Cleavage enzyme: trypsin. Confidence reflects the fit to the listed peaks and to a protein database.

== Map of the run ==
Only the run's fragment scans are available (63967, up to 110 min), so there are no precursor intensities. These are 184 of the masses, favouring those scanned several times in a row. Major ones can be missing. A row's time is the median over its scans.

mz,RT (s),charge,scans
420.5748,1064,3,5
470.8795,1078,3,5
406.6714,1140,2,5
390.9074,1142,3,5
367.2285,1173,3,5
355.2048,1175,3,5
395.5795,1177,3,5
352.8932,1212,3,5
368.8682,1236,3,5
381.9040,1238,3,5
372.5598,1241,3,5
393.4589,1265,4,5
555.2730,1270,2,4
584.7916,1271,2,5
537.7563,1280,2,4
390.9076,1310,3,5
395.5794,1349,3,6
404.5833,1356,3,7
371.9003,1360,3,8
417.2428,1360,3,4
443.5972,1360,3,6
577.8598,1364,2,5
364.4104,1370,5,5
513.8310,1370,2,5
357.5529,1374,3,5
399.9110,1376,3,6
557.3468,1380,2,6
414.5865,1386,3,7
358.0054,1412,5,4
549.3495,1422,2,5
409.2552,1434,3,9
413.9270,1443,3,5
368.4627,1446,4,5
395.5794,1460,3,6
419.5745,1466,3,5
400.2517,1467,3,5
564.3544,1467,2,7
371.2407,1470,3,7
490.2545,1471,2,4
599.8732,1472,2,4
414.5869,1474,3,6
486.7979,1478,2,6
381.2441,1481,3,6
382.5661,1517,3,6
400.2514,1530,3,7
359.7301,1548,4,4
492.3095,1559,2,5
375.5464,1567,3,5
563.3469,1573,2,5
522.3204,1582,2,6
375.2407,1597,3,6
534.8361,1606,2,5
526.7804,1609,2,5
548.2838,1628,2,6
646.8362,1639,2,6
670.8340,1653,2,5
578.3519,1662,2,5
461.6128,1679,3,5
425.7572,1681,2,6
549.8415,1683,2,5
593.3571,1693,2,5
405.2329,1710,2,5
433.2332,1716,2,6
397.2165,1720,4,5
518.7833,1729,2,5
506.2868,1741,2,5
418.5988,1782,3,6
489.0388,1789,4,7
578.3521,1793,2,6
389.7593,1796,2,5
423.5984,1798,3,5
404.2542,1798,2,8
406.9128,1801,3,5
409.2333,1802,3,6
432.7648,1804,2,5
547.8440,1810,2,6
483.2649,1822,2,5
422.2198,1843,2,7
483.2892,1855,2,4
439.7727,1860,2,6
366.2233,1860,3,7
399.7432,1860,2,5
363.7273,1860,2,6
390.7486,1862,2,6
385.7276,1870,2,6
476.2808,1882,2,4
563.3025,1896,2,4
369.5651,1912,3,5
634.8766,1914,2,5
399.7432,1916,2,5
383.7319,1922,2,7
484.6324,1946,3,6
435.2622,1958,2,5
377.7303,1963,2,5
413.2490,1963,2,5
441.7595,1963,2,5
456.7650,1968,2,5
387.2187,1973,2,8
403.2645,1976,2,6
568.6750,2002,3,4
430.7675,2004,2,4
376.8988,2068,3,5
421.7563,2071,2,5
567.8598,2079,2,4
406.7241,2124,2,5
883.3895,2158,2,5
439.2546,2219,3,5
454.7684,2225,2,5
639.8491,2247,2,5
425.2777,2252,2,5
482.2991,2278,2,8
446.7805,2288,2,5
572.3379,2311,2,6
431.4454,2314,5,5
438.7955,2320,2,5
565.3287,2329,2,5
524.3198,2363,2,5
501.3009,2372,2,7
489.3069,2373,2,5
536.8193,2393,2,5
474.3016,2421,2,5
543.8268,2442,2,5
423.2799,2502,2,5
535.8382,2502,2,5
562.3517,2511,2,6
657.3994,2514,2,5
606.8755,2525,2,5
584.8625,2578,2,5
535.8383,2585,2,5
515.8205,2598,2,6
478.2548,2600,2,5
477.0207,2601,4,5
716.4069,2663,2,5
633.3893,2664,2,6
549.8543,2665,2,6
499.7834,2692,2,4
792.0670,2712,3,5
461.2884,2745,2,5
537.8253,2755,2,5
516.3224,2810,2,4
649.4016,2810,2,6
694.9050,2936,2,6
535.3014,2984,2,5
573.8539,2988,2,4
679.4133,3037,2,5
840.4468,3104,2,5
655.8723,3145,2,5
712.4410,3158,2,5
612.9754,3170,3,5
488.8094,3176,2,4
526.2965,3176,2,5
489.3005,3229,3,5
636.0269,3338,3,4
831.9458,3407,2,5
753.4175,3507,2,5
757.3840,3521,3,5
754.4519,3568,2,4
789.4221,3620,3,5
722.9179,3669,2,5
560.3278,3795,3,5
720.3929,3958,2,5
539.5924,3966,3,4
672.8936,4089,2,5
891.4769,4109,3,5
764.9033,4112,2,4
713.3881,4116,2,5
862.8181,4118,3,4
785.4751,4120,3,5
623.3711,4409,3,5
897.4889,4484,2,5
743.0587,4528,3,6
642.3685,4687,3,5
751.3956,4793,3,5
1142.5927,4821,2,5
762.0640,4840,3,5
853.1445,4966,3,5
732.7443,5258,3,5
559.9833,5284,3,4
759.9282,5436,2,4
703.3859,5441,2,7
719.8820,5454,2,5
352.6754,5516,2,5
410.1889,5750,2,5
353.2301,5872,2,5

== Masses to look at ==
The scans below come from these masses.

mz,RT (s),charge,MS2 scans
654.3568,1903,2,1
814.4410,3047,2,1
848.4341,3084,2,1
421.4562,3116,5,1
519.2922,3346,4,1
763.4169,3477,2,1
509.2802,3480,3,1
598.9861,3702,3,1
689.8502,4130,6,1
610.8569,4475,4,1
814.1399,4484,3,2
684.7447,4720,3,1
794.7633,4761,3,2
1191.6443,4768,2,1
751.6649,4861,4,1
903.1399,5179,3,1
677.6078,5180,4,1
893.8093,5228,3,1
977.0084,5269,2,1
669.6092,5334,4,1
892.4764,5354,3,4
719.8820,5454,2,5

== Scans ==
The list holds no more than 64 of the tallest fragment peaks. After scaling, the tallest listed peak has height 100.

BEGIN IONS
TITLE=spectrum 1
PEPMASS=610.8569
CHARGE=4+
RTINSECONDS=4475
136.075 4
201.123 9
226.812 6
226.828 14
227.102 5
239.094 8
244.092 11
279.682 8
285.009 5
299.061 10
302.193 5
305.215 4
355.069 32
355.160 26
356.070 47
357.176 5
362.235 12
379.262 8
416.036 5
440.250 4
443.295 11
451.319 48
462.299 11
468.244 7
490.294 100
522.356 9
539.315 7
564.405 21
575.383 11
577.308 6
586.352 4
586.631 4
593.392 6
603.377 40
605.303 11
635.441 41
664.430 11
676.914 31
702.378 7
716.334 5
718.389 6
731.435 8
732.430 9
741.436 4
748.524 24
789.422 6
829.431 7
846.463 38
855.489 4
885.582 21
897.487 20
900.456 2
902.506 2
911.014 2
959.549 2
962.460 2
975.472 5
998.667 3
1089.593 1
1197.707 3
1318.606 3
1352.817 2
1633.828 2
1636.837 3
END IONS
Sequences that fit:
  [TMTpro]-GQIQDIEPEQIHLAIK[TMTpro], probability 0.99
Peaks accounted for: int. EP (227.102) | int. QD (244.092) | tag ion (305.215) | int. PEQ (355.160) | int. IQD (357.176) | b1 (362.235) | y5²⁺ (443.295) | y1 (451.319) | a2 (462.299) | int. PEQI (468.244) | b2 (490.294) | y2 (564.405) | a3 (575.383) | b3-NH3 (586.352) | b3 (603.377) | int. PEQIH (605.303) | y3 (635.441) | y9²⁺ (676.914) | int. PEQIHL (718.389) | b4 (731.435) | y10-H2O²⁺ (732.430) | y10²⁺ (741.436) | y4 (748.524) | b5-NH3 (829.431) | b5 (846.463) | y12²⁺ (855.489) | y5 (885.582) | y13-NH3²⁺ (911.014) | b6 (959.549) | y6 (998.667) | y9 (1352.817)

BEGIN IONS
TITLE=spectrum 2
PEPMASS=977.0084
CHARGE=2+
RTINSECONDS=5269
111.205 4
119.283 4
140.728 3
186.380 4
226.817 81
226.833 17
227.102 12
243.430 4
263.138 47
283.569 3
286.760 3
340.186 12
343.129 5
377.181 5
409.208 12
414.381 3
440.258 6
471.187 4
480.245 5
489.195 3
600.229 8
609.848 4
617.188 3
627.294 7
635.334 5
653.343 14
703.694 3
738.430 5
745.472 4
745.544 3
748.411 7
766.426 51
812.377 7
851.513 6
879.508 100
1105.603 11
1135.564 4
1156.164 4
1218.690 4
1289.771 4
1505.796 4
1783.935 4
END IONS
Sequences that fit:
  [TMTpro]-SSSSLLPELSAEANPF, probability 0.99
Peaks accounted for: int. PE (227.102) | y2 (263.138) | int. LPE (340.186) | y3 (377.181) | int. PELSAE (627.294) | b4-H2O (635.334) | b4 (653.343) | a5 (738.430) | b5-H2O (748.411) | b5 (766.426) | a6 (851.513) | b6 (879.508) | b8 (1105.603) | b9 (1218.690) | b12 (1505.796)

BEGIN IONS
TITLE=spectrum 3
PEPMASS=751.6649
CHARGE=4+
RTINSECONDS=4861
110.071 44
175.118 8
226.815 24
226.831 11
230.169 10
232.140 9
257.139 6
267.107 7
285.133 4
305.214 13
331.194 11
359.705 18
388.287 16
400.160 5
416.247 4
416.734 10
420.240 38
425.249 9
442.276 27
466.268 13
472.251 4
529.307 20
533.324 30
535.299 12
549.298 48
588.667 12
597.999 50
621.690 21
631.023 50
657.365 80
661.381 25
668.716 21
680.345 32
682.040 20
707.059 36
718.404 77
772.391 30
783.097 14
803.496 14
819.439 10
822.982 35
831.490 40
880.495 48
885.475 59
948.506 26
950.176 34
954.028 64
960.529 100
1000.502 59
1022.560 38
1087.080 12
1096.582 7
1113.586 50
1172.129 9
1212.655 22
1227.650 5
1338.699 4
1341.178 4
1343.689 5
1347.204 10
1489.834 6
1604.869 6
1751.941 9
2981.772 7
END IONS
Sequences that fit:
  [TMTpro]-DIQGLEHFDK[TMTpro]VIDIDQSPIGR, probability 0.99
Peaks accounted for: Imm-H (110.071) | y1 (175.118) | y2 (232.140) | int. HF-CO (257.139) | int. EH (267.107) | int. HF (285.133) | tag ion (305.214) | int. HFD (400.160) | b1 (420.240) | y4-NH3 (425.249) | y4 (442.276) | y5 (529.307) | b2 (533.324) | b7²⁺ (549.298) | b10³⁺ (597.999) | b11³⁺ (631.023) | y6 (657.365) | b3 (661.381) | b12³⁺ (668.716) | b9²⁺ (680.345) | y15³⁺ (682.040) | b13³⁺ (707.059) | b4 (718.404) | y7 (772.391) | b15³⁺ (783.097) | a5 (803.496) | y12²⁺ (822.982) | b5 (831.490) | y13²⁺ (880.495) | y8 (885.475) | y14²⁺ (954.028) | b6 (960.529) | y9 (1000.502) | y15²⁺ (1022.560) | y16²⁺ (1087.080) | y10 (1113.586) | y18²⁺ (1172.129) | y11 (1212.655)

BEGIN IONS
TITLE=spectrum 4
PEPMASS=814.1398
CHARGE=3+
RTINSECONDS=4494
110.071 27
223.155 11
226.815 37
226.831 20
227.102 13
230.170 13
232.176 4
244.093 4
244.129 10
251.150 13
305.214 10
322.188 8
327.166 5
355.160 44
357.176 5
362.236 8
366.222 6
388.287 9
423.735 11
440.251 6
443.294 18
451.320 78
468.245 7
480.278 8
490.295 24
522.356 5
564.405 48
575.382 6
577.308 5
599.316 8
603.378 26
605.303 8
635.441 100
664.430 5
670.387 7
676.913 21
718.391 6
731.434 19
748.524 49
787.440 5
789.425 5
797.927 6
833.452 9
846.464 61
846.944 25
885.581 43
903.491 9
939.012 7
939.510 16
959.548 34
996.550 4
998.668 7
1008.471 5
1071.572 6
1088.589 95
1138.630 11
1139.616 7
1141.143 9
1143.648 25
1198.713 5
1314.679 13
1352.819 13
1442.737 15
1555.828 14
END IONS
Same neutral mass as scan 1, at another charge and at about the same time. Shared peaks include that scan's y2, y3, y4, y5, y5²⁺, y6, y9 and y9²⁺.
Sequences that fit:
  [TMTpro]-GQIQDIEPEQIHLAIK[TMTpro], probability 0.99
Peaks accounted for: Imm-H (110.071) | int. IH-CO (223.155) | int. EP (227.102) | int. QD (244.093) | int. IH (251.150) | tag ion (305.214) | int. HLA (322.188) | int. PEQ (355.160) | int. IQD (357.176) | b1 (362.236) | y5²⁺ (443.294) | y1 (451.320) | int. PEQI (468.245) | b2 (490.295) | y2 (564.405) | a3 (575.382) | b3 (603.378) | int. PEQIH (605.303) | y3 (635.441) | y9²⁺ (676.913) | int. PEQIHL (718.391) | b4 (731.434) | y4 (748.524) | b5 (846.464) | b12²⁺ (846.944) | y5 (885.581) | b13²⁺ (903.491) | b14²⁺ (939.012) | b6 (959.548) | y6 (998.668) | b7-NH3 (1071.572) | b7 (1088.589) | b9 (1314.679) | y9 (1352.819) | b10 (1442.737) | b11 (1555.828)

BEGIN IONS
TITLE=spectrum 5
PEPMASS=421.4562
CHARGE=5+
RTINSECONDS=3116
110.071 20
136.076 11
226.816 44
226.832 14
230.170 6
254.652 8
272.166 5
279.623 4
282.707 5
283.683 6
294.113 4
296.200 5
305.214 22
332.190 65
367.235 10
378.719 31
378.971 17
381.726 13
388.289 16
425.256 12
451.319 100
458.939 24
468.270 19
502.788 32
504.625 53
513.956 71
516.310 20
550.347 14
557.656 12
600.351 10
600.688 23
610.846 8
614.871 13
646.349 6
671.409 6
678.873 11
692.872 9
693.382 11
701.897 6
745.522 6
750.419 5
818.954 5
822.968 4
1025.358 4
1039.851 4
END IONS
Sequences that fit:
  [TMTpro]-RSDVIEIREHLK[TMTpro], probability 0.99
Peaks accounted for: Imm-H (110.071) | y2²⁺ (282.707) | tag ion (305.214) | b3²⁺ (332.190) | y6³⁺ (367.235) | b4²⁺ (381.726) | b8³⁺ (425.256) | y1 (451.319) | b9³⁺ (468.270) | b6²⁺ (502.788) | b10³⁺ (513.956) | y6²⁺ (550.347) | y7²⁺ (614.871) | b3-NH3 (646.349) | y8²⁺ (671.409) | b9-NH3²⁺ (693.382) | b9²⁺ (701.897)

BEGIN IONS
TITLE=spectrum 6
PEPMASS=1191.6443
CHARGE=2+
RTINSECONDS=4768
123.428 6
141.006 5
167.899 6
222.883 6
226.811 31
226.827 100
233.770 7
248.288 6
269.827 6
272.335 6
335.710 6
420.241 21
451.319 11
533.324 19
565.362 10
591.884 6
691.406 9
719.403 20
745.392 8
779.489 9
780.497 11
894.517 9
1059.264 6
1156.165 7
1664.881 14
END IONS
Sequences that fit:
  [TMTpro]-DIWPSSQEIQDTINK[TMTpro], probability 0.99
Peaks accounted for: b1 (420.241) | y1 (451.319) | b2 (533.324) | y2 (565.362) | a3 (691.406) | b3 (719.403) | y4 (779.489) | y5 (894.517)

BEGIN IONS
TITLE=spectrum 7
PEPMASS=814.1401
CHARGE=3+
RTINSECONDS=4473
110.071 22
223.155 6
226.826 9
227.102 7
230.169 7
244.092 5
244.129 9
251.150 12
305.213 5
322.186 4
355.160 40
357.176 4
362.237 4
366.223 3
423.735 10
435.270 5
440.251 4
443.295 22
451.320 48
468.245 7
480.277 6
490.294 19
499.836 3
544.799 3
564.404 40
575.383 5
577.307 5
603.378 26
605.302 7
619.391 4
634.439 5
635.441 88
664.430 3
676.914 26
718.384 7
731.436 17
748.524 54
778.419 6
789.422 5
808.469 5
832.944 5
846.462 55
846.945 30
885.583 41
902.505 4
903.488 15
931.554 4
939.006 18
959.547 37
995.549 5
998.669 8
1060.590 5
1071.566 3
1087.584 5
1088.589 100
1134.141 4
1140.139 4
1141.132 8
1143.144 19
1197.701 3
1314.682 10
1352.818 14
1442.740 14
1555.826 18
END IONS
The same neutral mass as scan 1, at another charge and at about the same time. The peaks in common include scan 1's y2, y3, y4, y5, y5²⁺, y6, y9 and y9²⁺.
Sequences that fit:
  [TMTpro]-GQIQDIEPEQIHLAIK[TMTpro], probability 0.99
Peaks accounted for: Imm-H (110.071) | int. IH-CO (223.155) | int. EP (227.102) | int. QD (244.092) | int. IH (251.150) | tag ion (305.213) | int. HLA (322.186) | int. PEQ (355.160) | int. IQD (357.176) | b1 (362.237) | int. IHLA (435.270) | y5²⁺ (443.295) | y1 (451.320) | int. PEQI (468.245) | b2 (490.294) | y6²⁺ (499.836) | y2 (564.404) | a3 (575.383) | b3 (603.378) | int. PEQIH (605.302) | y3 (635.441) | y9²⁺ (676.914) | int. PEQIHL (718.384) | b4 (731.436) | y4 (748.524) | precursor-NH3³⁺ (808.469) | b5 (846.462) | b12²⁺ (846.945) | y5 (885.583) | b13²⁺ (903.488) | a6 (931.554) | b14²⁺ (939.006) | b6 (959.547) | b15²⁺ (995.549) | y6 (998.669) | a7 (1060.590) | b7-NH3 (1071.566) | b7 (1088.589) | b9 (1314.682) | y9 (1352.818) | b10 (1442.740) | b11 (1555.826)

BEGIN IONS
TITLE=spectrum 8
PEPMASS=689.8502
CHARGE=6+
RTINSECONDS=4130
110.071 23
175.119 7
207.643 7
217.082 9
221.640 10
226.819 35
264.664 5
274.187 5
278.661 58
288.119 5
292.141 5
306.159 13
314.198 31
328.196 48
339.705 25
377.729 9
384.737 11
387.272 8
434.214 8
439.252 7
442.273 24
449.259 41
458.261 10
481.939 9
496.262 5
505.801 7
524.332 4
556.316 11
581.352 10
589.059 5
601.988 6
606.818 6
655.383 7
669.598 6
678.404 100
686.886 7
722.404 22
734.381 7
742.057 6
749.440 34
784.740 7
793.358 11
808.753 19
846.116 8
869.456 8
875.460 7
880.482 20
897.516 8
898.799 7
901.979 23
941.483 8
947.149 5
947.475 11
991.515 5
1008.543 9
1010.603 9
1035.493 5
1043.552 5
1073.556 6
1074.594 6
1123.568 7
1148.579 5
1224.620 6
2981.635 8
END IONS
Sequences that fit:
  [TMTpro]-HNVIEIPAHGAPFDPSVHEALSSEATDQMAPGHIVR, probability 0.99
Peaks accounted for: Imm-H (110.071) | y1 (175.119) | int. SE (217.082) | b1²⁺ (221.640) | y2 (274.187) | b2²⁺ (278.661) | int. SEA (288.119) | int. PGH (292.141) | int. PAH (306.159) | b3²⁺ (328.196) | y6²⁺ (339.705) | b4²⁺ (384.737) | y3 (387.272) | int. PAHGA (434.214) | b9³⁺ (439.252) | b1 (442.273) | b5²⁺ (449.259) | b10³⁺ (458.261) | b11³⁺ (481.939) | y9-NH3²⁺ (496.262) | b6²⁺ (505.801) | y4 (524.332) | b2 (556.316) | y5 (581.352) | b3 (655.383) | y6 (678.404) | b10²⁺ (686.886) | b11²⁺ (722.404) | y7 (749.440) | b19³⁺ (784.740) | b21³⁺ (846.116) | y8 (880.482) | b5 (897.516) | b14²⁺ (901.979) | b24³⁺ (947.149) | b24³⁺ 13C (947.475) | y9-NH3 (991.515) | y9 (1008.543) | b6 (1010.603) | b17²⁺ (1043.552) | y10 (1123.568) | y11 (1224.620)

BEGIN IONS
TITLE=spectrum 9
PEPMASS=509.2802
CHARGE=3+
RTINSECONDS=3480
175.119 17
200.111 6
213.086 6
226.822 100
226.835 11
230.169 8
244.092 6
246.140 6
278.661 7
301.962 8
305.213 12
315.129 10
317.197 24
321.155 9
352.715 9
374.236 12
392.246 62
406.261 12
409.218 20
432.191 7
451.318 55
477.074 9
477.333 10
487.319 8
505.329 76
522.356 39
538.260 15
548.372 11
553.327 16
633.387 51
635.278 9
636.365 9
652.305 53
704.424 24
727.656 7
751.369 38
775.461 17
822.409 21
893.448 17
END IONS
Sequences that fit:
  [TMTpro]-SLQAAVNEAYR, probability 0.99
Peaks accounted for: y1 (175.119) | int. NE (244.092) | tag ion (305.213) | int. NEA (315.129) | y2-NH3 (321.155) | b1 (392.246) | y3 (409.218) | a2 (477.333) | b2-H2O (487.319) | b2 (505.329) | y4 (538.260) | b3 (633.387) | y5-NH3 (635.278) | y5 (652.305) | b4 (704.424) | y6 (751.369) | b5 (775.461) | y7 (822.409) | y8 (893.448)

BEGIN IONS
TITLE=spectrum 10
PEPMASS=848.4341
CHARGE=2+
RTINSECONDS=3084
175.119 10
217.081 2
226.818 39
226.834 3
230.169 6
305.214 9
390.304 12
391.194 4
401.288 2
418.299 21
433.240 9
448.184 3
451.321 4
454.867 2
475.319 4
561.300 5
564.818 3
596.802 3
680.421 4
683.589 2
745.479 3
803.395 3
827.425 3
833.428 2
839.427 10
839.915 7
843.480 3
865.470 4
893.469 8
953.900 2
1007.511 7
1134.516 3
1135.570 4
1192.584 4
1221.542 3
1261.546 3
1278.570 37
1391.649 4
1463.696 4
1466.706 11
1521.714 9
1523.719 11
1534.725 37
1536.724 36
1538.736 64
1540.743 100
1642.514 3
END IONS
Sequences that fit:
  [TMTpro]-IGSD[Dehydrated]AYNQGLSER, probability 0.75
  [TMTpro]-IGS[Dehydrated]DAYNQGLSER, probability 0.10
Peaks accounted for (first sequence): y1 (175.119) | tag ion (305.214) | a1 (390.304) | y3 (391.194) | b1 (418.299) | b2 (475.319) | y5 (561.300) | y7 (803.395) | precursor-H2O²⁺ (839.427) | precursor-NH3²⁺ (839.915) | a6 (865.470) | b6 (893.469) | b7 (1007.511) | y10 (1134.516) | b8 (1135.570) | b9 (1192.584) | y11 (1221.542) | y12-NH3 (1261.546) | y12 (1278.570)

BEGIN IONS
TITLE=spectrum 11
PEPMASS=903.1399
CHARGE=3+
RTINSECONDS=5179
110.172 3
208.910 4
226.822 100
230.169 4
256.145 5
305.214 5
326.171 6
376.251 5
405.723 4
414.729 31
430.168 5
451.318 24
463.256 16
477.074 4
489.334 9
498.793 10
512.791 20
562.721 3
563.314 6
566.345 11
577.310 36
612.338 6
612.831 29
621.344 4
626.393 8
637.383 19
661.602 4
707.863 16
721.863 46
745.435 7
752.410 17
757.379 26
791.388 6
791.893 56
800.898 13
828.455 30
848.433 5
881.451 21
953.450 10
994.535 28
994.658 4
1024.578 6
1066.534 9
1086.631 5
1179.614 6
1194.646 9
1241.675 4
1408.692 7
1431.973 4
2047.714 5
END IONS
Sequences that fit:
  [TMTpro]-ALHSDPVEAW[Dioxidation]ASIIEDADK[TMTpro], probability 0.90
Peaks accounted for: tag ion (305.214) | int. PVE (326.171) | b1 (376.251) | b5-H2O²⁺ (405.723) | b5²⁺ (414.729) | y1 (451.318) | b6²⁺ (463.256) | b2 (489.334) | b7²⁺ (512.791) | y2 (566.345) | b8²⁺ (577.310) | b9²⁺ (612.831) | b3 (626.393) | y3 (637.383) | b10²⁺ (721.863) | y4 (752.410) | b11²⁺ (757.379) | b12-H2O²⁺ (791.893) | b12²⁺ (800.898) | b5 (828.455) | b13-H2O²⁺ (848.433) | y5 (881.451) | y6 (994.535) | b7 (1024.578) | y8 (1194.646)

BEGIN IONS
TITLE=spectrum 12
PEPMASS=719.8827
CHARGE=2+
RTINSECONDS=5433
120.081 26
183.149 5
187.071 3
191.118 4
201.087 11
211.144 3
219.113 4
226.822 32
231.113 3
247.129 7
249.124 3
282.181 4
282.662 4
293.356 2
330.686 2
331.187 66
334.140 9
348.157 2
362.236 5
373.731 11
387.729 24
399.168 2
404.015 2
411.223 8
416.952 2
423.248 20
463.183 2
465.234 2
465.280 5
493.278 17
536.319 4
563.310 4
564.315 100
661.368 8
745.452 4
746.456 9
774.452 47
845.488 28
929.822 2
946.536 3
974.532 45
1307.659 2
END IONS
Sequences that fit:
  [TMTpro]-GMAPIAEFADL, probability 0.99
Peaks accounted for: Imm-F (120.081) | int. PI-CO (183.149) | int. AD (187.071) | int. FA-CO (191.118) | int. AE (201.087) | int. PI (211.144) | int. FA (219.113) | y2 (247.129) | int. API (282.181) | int. FAD (334.140) | int. AEF (348.157) | b1 (362.236) | int. PIAE (411.223) | int. EFAD (463.183) | y4 (465.234) | a2 (465.280) | b2 (493.278) | a3 (536.319) | b3 (564.315) | b4 (661.368) | a5 (746.456) | b5 (774.452) | b6 (845.488) | a7 (946.536) | b7 (974.532) | b10 (1307.659)

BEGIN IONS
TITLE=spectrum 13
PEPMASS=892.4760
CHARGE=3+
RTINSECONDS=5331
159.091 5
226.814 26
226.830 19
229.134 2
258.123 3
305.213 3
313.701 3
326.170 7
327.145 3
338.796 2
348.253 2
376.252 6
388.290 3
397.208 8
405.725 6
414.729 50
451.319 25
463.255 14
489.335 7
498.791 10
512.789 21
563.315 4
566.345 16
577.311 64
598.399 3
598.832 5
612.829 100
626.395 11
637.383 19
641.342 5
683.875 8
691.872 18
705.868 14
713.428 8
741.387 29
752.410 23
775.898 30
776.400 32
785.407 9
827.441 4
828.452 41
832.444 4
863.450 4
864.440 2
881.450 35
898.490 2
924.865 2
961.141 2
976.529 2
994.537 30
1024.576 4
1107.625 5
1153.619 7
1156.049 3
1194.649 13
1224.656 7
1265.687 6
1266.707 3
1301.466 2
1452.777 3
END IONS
Against scan 11, this peptide measures about 31.99 Da lighter. The peaks in common include that scan's b9²⁺, y1, y2, y3, y4, y5, y6 and y8. Shifted by that mass, divided by the ion's charge: scan 11's b10²⁺ to 705.868, b11²⁺ to 741.387.
Sequences that fit:
  [TMTpro]-ALHSDPVEAWASIIEDADK[TMTpro], probability 0.99
Peaks accounted for: Imm-W (159.091) | int. AW (258.123) | tag ion (305.213) | b3²⁺ (313.701) | int. PVE (326.170) | a1 (348.253) | b1 (376.252) | int. PVEA (397.208) | b5-H2O²⁺ (405.725) | b5²⁺ (414.729) | y1 (451.319) | b6²⁺ (463.255) | b2 (489.335) | b7²⁺ (512.789) | y2 (566.345) | b8²⁺ (577.311) | a3 (598.399) | b9²⁺ (612.829) | b3 (626.395) | y3 (637.383) | b10²⁺ (705.868) | b4 (713.428) | b11²⁺ (741.387) | y4 (752.410) | b12-H2O²⁺ (775.898) | b12-H2O²⁺ 13C (776.400) | b5 (828.452) | b13-H2O²⁺ (832.444) | y5 (881.450) | y6-H2O (976.529) | y6 (994.537) | b7 (1024.576) | y7 (1107.625) | b8 (1153.619) | y8 (1194.649) | b9 (1224.656) | y9 (1265.687)

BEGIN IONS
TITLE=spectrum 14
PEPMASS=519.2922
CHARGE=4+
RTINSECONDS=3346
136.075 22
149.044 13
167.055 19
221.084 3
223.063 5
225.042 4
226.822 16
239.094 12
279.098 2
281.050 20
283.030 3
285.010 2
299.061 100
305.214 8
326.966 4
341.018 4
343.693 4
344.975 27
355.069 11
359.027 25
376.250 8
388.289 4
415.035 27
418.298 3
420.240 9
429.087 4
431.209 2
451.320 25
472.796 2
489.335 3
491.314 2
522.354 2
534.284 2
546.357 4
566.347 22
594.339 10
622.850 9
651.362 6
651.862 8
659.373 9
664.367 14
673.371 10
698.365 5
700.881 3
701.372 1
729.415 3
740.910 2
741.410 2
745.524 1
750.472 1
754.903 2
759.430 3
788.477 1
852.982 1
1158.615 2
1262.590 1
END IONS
Sequences that fit:
  [TMTpro]-ALGELRQDGTYDK[TMTpro], probability 0.99
Peaks accounted for: Imm-Y (136.075) | tag ion (305.214) | b1 (376.250) | y1 (451.320) | b6²⁺ (472.796) | b2 (489.335) | b3 (546.357) | y2 (566.347) | b8²⁺ (594.339) | b9²⁺ (622.850) | b10-H2O²⁺ (664.367) | b10²⁺ (673.371) | y3 (729.415) | b11²⁺ (754.903) | b5 (788.477)

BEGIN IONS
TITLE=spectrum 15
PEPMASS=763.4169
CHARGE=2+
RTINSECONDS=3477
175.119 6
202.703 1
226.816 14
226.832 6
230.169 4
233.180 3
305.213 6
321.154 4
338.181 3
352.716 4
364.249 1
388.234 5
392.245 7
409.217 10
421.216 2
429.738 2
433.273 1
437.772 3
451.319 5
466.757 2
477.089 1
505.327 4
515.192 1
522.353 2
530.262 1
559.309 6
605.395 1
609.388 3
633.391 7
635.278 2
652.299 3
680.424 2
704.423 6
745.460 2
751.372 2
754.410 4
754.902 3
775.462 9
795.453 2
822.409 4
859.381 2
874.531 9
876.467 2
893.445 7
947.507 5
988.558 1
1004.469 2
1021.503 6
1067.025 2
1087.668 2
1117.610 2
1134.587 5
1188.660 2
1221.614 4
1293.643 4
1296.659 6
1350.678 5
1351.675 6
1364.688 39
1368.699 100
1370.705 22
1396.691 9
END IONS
Same neutral mass as scan 9, at another charge and at about the same time. Recurring here: scan 9's b4, b5, y1, y3, y5, y6, y7 and y8.
Sequences that fit:
  [TMTpro]-SLQAAVNEAYR, probability 0.99
Peaks accounted for: y1 (175.119) | tag ion (305.213) | y2-NH3 (321.154) | y2 (338.181) | a1 (364.249) | b1 (392.245) | y3 (409.217) | b2 (505.327) | a3 (605.395) | b3 (633.391) | y5-NH3 (635.278) | y5 (652.299) | b4 (704.423) | y6 (751.372) | precursor-H2O²⁺ (754.410) | precursor-NH3²⁺ (754.902) | b5 (775.462) | y7 (822.409) | b6 (874.531) | y8 (893.445) | y9-NH3 (1004.469) | y9 (1021.503) | b8 (1117.610) | y10 (1134.587) | b9 (1188.660)
Likely also present: [TMTpro]-NINETAPYFHDASAK[TMTpro], charge 3, m/z 762.74; its peaks: y1 (451.319) | y2 (522.353) | y3 (609.388) | y4 (680.424) | y5 (795.453) | b5 (876.467) | b6 (947.507)

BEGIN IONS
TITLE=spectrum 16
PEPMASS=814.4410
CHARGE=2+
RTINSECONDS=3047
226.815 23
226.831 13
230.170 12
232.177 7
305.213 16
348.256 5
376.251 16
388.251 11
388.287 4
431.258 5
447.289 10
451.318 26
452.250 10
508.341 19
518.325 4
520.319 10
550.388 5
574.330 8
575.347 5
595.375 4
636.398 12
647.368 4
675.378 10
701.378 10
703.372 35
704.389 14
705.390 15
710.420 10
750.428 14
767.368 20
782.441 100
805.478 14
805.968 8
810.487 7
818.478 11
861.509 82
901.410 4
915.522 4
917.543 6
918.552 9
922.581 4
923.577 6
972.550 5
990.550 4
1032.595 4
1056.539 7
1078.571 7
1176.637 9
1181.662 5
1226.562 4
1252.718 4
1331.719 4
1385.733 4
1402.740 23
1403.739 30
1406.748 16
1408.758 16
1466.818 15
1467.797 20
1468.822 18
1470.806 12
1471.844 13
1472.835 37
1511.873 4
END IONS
Sequences that fit:
  [TMTpro]-M[Oxidation]WEPGAQGK[TMTpro], probability 0.99
Peaks accounted for: tag ion (305.213) | y6²⁺ (431.258) | y1 (451.318) | b1 (452.250) | y2 (508.341) | b2-CH4SO (574.330) | y3 (636.398) | b3-CH4SO (703.372) | b3 (767.368) | precursor-CH4SO²⁺ (782.441) | y6 (861.509) | y7-H2O (972.550) | y7 (990.550) | b7-CH4SO (1056.539) | y8 (1176.637)

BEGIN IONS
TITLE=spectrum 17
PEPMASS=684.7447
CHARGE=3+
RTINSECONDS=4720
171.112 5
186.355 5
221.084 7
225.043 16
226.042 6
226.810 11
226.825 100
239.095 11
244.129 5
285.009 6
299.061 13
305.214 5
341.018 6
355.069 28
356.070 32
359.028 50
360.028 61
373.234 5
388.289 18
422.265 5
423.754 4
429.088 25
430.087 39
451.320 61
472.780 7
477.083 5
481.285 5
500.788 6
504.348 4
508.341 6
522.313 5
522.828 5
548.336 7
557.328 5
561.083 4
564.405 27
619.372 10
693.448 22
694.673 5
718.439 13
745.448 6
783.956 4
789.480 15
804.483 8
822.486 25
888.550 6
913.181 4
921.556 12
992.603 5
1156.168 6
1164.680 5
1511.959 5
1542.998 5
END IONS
Sequences that fit:
  GIDK[TMTpro]AVTAAVEELK[TMTpro], probability 0.99
Peaks accounted for: b2 (171.112) | int. TAA (244.129) | tag ion (305.214) | y1 (451.320) | b8-NH3²⁺ (522.313) | b9-H2O²⁺ (557.328) | y2 (564.405) | int. DK[TMTpro]A (619.372) | y3 (693.448) | b4 (718.439) | b5 (789.480) | y4-H2O (804.483) | y4 (822.486) | b6 (888.550) | y5 (921.556) | y6 (992.603) | y8 (1164.680)

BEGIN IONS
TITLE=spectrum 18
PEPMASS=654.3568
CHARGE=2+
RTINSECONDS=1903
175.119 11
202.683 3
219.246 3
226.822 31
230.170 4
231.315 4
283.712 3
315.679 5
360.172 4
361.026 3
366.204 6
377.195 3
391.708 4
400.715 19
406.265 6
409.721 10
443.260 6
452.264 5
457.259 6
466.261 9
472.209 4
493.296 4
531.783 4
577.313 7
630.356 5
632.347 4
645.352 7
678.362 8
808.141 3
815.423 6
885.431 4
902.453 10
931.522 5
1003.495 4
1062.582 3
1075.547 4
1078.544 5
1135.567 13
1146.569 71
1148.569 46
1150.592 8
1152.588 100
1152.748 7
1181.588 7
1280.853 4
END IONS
Sequences that fit:
  [TMTpro]-TSHTSIMAR, probability 0.99
Peaks accounted for: y1 (175.119) | y3-NH3 (360.172) | b4²⁺ (366.204) | y3 (377.195) | b5-H2O²⁺ (400.715) | b1 (406.265) | b5²⁺ (409.721) | b6-H2O²⁺ (457.259) | b6²⁺ (466.261) | b2 (493.296) | b7²⁺ (531.783) | y5 (577.313) | b3 (630.356) | precursor-H2O²⁺ (645.352) | y6 (678.362) | y7 (815.423) | y8-NH3 (885.431) | y8 (902.453) | b6 (931.522)

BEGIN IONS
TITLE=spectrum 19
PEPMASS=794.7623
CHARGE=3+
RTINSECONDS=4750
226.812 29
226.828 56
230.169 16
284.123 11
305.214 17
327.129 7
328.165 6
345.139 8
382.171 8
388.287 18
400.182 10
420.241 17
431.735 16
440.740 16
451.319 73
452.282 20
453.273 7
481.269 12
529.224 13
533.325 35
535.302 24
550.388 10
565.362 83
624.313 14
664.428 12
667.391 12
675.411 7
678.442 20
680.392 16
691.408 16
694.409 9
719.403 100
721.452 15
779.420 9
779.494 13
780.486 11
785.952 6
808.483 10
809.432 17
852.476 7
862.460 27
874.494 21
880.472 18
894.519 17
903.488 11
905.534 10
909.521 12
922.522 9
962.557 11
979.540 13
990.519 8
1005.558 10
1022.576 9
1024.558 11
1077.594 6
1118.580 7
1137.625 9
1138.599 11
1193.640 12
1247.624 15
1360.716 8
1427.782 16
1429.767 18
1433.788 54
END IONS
Same neutral mass as scan 6, in a different charge state and at about the same time. The peaks in common include scan 6's b1, b2, b3, y1, y2, y4 and y5.
Sequences that fit:
  [TMTpro]-DIWPSSQEIQDTINK[TMTpro], probability 0.99
Peaks accounted for: tag ion (305.214) | int. SQE-H2O (327.129) | int. SQE (345.139) | int. PSSQ (400.182) | b1 (420.241) | y1 (451.319) | int. PSSQE (529.224) | b2 (533.325) | y2 (565.362) | y3 (678.442) | a3 (691.408) | b3 (719.403) | y4 (779.494) | y5 (894.519) | b5 (903.488) | b6 (990.519) | y6-NH3 (1005.558) | y6 (1022.576) | b7 (1118.580) | b8 (1247.624) | b9 (1360.716)

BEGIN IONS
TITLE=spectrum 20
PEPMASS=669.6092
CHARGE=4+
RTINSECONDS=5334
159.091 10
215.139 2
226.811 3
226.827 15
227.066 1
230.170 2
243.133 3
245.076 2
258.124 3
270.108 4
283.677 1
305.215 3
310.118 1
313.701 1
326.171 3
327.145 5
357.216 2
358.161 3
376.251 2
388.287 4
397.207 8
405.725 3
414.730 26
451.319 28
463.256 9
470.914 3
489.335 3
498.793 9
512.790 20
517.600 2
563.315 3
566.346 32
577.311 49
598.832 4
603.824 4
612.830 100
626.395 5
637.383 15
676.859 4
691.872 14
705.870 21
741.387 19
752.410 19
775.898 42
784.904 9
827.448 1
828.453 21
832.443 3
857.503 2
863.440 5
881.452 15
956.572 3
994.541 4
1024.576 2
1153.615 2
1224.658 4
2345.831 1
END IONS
The same neutral mass as scan 13, at another charge and at about the same time. The peaks in common include that scan's b10²⁺, b11²⁺, y1, y2, y3, y4, y5 and y6.
Sequences that fit:
  [TMTpro]-ALHSDPVEAWASIIEDADK[TMTpro], probability 0.99
Peaks accounted for: Imm-W (159.091) | int. IE-CO (215.139) | int. ED-H2O (227.066) | int. IE (243.133) | int. ED (245.076) | int. AW (258.124) | y2²⁺ (283.677) | tag ion (305.215) | b3²⁺ (313.701) | int. PVE (326.171) | b4²⁺ (357.216) | int. IED (358.161) | b1 (376.251) | int. PVEA (397.207) | b5-H2O²⁺ (405.725) | b5²⁺ (414.730) | y1 (451.319) | b6²⁺ (463.256) | b2 (489.335) | b7²⁺ (512.790) | y2 (566.346) | b8²⁺ (577.311) | b9-H2O²⁺ (603.824) | b9²⁺ (612.830) | b3 (626.395) | y3 (637.383) | b10²⁺ (705.870) | b11²⁺ (741.387) | y4 (752.410) | b12-H2O²⁺ (775.898) | b12²⁺ (784.904) | b5 (828.453) | b13-H2O²⁺ (832.443) | y5-H2O (863.440) | y5 (881.452) | y6 (994.541) | b7 (1024.576) | b8 (1153.615) | b9 (1224.658)

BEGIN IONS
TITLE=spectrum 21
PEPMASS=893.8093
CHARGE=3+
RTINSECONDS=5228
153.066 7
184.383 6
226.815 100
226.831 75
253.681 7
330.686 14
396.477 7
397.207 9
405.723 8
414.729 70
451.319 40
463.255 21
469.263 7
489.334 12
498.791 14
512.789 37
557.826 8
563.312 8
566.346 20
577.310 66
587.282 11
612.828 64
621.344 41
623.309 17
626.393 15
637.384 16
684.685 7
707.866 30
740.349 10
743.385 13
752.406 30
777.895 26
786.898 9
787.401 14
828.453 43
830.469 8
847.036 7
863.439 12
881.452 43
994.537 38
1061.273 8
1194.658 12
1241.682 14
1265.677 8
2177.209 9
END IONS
Compared with scan 20, the neutral mass is about 4.00 Da heavier. Shared peaks include that scan's b8²⁺, b9²⁺, y1, y2, y3, y4, y5 and y6. Moved by the same mass, divided by the ion's charge: scan 20's b10²⁺ to 707.866, b11²⁺ to 743.385, b12²⁺ to 786.898.
Sequences that fit:
  [TMTpro]-ALHSDPVEAW[Trp->Kynurenin]ASIIEDADK[TMTpro], probability 0.90
Peaks accounted for: int. PVEA (397.207) | b5-H2O²⁺ (405.723) | b5²⁺ (414.729) | y1 (451.319) | b6²⁺ (463.255) | b2 (489.334) | b7²⁺ (512.789) | y2 (566.346) | b8²⁺ (577.310) | int. PVEAW[Trp->Kynurenin] (587.282) | b9²⁺ (612.828) | b3 (626.393) | y3 (637.384) | b10²⁺ (707.866) | b11²⁺ (743.385) | y4 (752.406) | b12-H2O²⁺ (777.895) | b12²⁺ (786.898) | b12²⁺ 13C (787.401) | b5 (828.453) | y5-H2O (863.439) | y5 (881.452) | y6 (994.537) | y8 (1194.658) | y9 (1265.677)

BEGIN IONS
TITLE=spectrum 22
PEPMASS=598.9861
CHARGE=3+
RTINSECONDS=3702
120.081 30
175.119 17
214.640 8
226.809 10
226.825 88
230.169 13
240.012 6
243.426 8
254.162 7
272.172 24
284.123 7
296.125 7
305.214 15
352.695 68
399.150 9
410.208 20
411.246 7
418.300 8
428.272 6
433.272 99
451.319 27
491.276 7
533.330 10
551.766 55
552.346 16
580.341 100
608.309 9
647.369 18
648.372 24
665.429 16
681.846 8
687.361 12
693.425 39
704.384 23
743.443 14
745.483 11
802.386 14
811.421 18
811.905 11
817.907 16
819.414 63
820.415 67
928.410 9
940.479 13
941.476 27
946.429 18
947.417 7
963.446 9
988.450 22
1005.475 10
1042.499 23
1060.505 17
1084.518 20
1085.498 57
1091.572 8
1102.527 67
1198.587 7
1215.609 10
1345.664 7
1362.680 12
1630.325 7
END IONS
Sequences that fit:
  [TMTpro]-QFLPGEDFERPR, probability 0.99
Peaks accounted for: Imm-F (120.081) | y1 (175.119) | y3²⁺ (214.640) | y2-H2O (254.162) | y2 (272.172) | int. PGE (284.123) | tag ion (305.214) | y5²⁺ (352.695) | int. PGED (399.150) | y6²⁺ (410.208) | y3-NH3 (411.246) | y3 (428.272) | b1 (433.272) | y9²⁺ (551.766) | a2 (552.346) | b2 (580.341) | y10²⁺ (608.309) | a3 (665.429) | y11²⁺ (681.846) | y5-NH3 (687.361) | b3 (693.425) | y5 (704.384) | y6-NH3 (802.386) | y6 (819.414) | y8-NH3 (988.450) | y8 (1005.475) | y9-H2O (1084.518) | y9-NH3 (1085.498) | b7 (1091.572) | y9 (1102.527) | y10-NH3 (1198.587) | y10 (1215.609) | y11-NH3 (1345.664) | y11 (1362.680)

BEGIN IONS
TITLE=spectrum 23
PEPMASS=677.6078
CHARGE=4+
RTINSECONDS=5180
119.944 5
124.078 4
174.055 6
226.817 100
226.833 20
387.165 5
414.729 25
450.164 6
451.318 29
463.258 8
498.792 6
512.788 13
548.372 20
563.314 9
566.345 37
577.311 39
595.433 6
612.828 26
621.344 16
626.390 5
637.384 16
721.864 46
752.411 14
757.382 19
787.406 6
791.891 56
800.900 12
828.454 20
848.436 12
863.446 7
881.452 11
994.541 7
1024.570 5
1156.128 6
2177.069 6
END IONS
The same neutral mass as scan 11, at another charge and at about the same time. Recurring here: scan 11's b11²⁺, b12²⁺, y1, y2, y3, y4, y5 and y6.
Sequences that fit:
  [TMTpro]-ALHSDPVEAW[Dioxidation]ASIIEDADK[TMTpro], probability 0.90
Peaks accounted for: b5²⁺ (414.729) | y1 (451.318) | b6²⁺ (463.258) | b7²⁺ (512.788) | y2 (566.345) | b8²⁺ (577.311) | b9²⁺ (612.828) | b3 (626.390) | y3 (637.384) | b10²⁺ (721.864) | y4 (752.411) | b11²⁺ (757.382) | b12-H2O²⁺ (791.891) | b12²⁺ (800.900) | b5 (828.454) | b13-H2O²⁺ (848.436) | y5-H2O (863.446) | y5 (881.452) | y6 (994.541) | b7 (1024.570)

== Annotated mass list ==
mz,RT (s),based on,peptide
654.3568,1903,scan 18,[TMTpro]-TSHTSIMAR
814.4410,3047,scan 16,[TMTpro]-M[Oxidation]WEPGAQGK[TMTpro]
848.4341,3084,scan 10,[TMTpro]-IGSD[Dehydrated]AYNQGLSER (site uncertain)
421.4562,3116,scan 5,[TMTpro]-RSDVIEIREHLK[TMTpro]
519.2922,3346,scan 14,[TMTpro]-ALGELRQDGTYDK[TMTpro]
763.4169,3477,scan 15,[TMTpro]-SLQAAVNEAYR
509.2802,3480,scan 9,[TMTpro]-SLQAAVNEAYR
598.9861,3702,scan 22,[TMTpro]-QFLPGEDFERPR
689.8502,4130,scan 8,[TMTpro]-HNVIEIPAHGAPFDPSVHEALSSEATDQMAPGHIVR
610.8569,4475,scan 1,[TMTpro]-GQIQDIEPEQIHLAIK[TMTpro]
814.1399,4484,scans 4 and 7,[TMTpro]-GQIQDIEPEQIHLAIK[TMTpro]
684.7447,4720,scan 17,GIDK[TMTpro]AVTAAVEELK[TMTpro]
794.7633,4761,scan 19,[TMTpro]-DIWPSSQEIQDTINK[TMTpro]
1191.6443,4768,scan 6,[TMTpro]-DIWPSSQEIQDTINK[TMTpro]
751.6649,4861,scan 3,[TMTpro]-DIQGLEHFDK[TMTpro]VIDIDQSPIGR
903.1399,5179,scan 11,[TMTpro]-ALHSDPVEAW[Dioxidation]ASIIEDADK[TMTpro]
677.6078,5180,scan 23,[TMTpro]-ALHSDPVEAW[Dioxidation]ASIIEDADK[TMTpro]
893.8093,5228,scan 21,[TMTpro]-ALHSDPVEAW[Trp->Kynurenin]ASIIEDADK[TMTpro]
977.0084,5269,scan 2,[TMTpro]-SSSSLLPELSAEANPF
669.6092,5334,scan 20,[TMTpro]-ALHSDPVEAWASIIEDADK[TMTpro]
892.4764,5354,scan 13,[TMTpro]-ALHSDPVEAWASIIEDADK[TMTpro]
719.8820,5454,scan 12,[TMTpro]-GMAPIAEFADL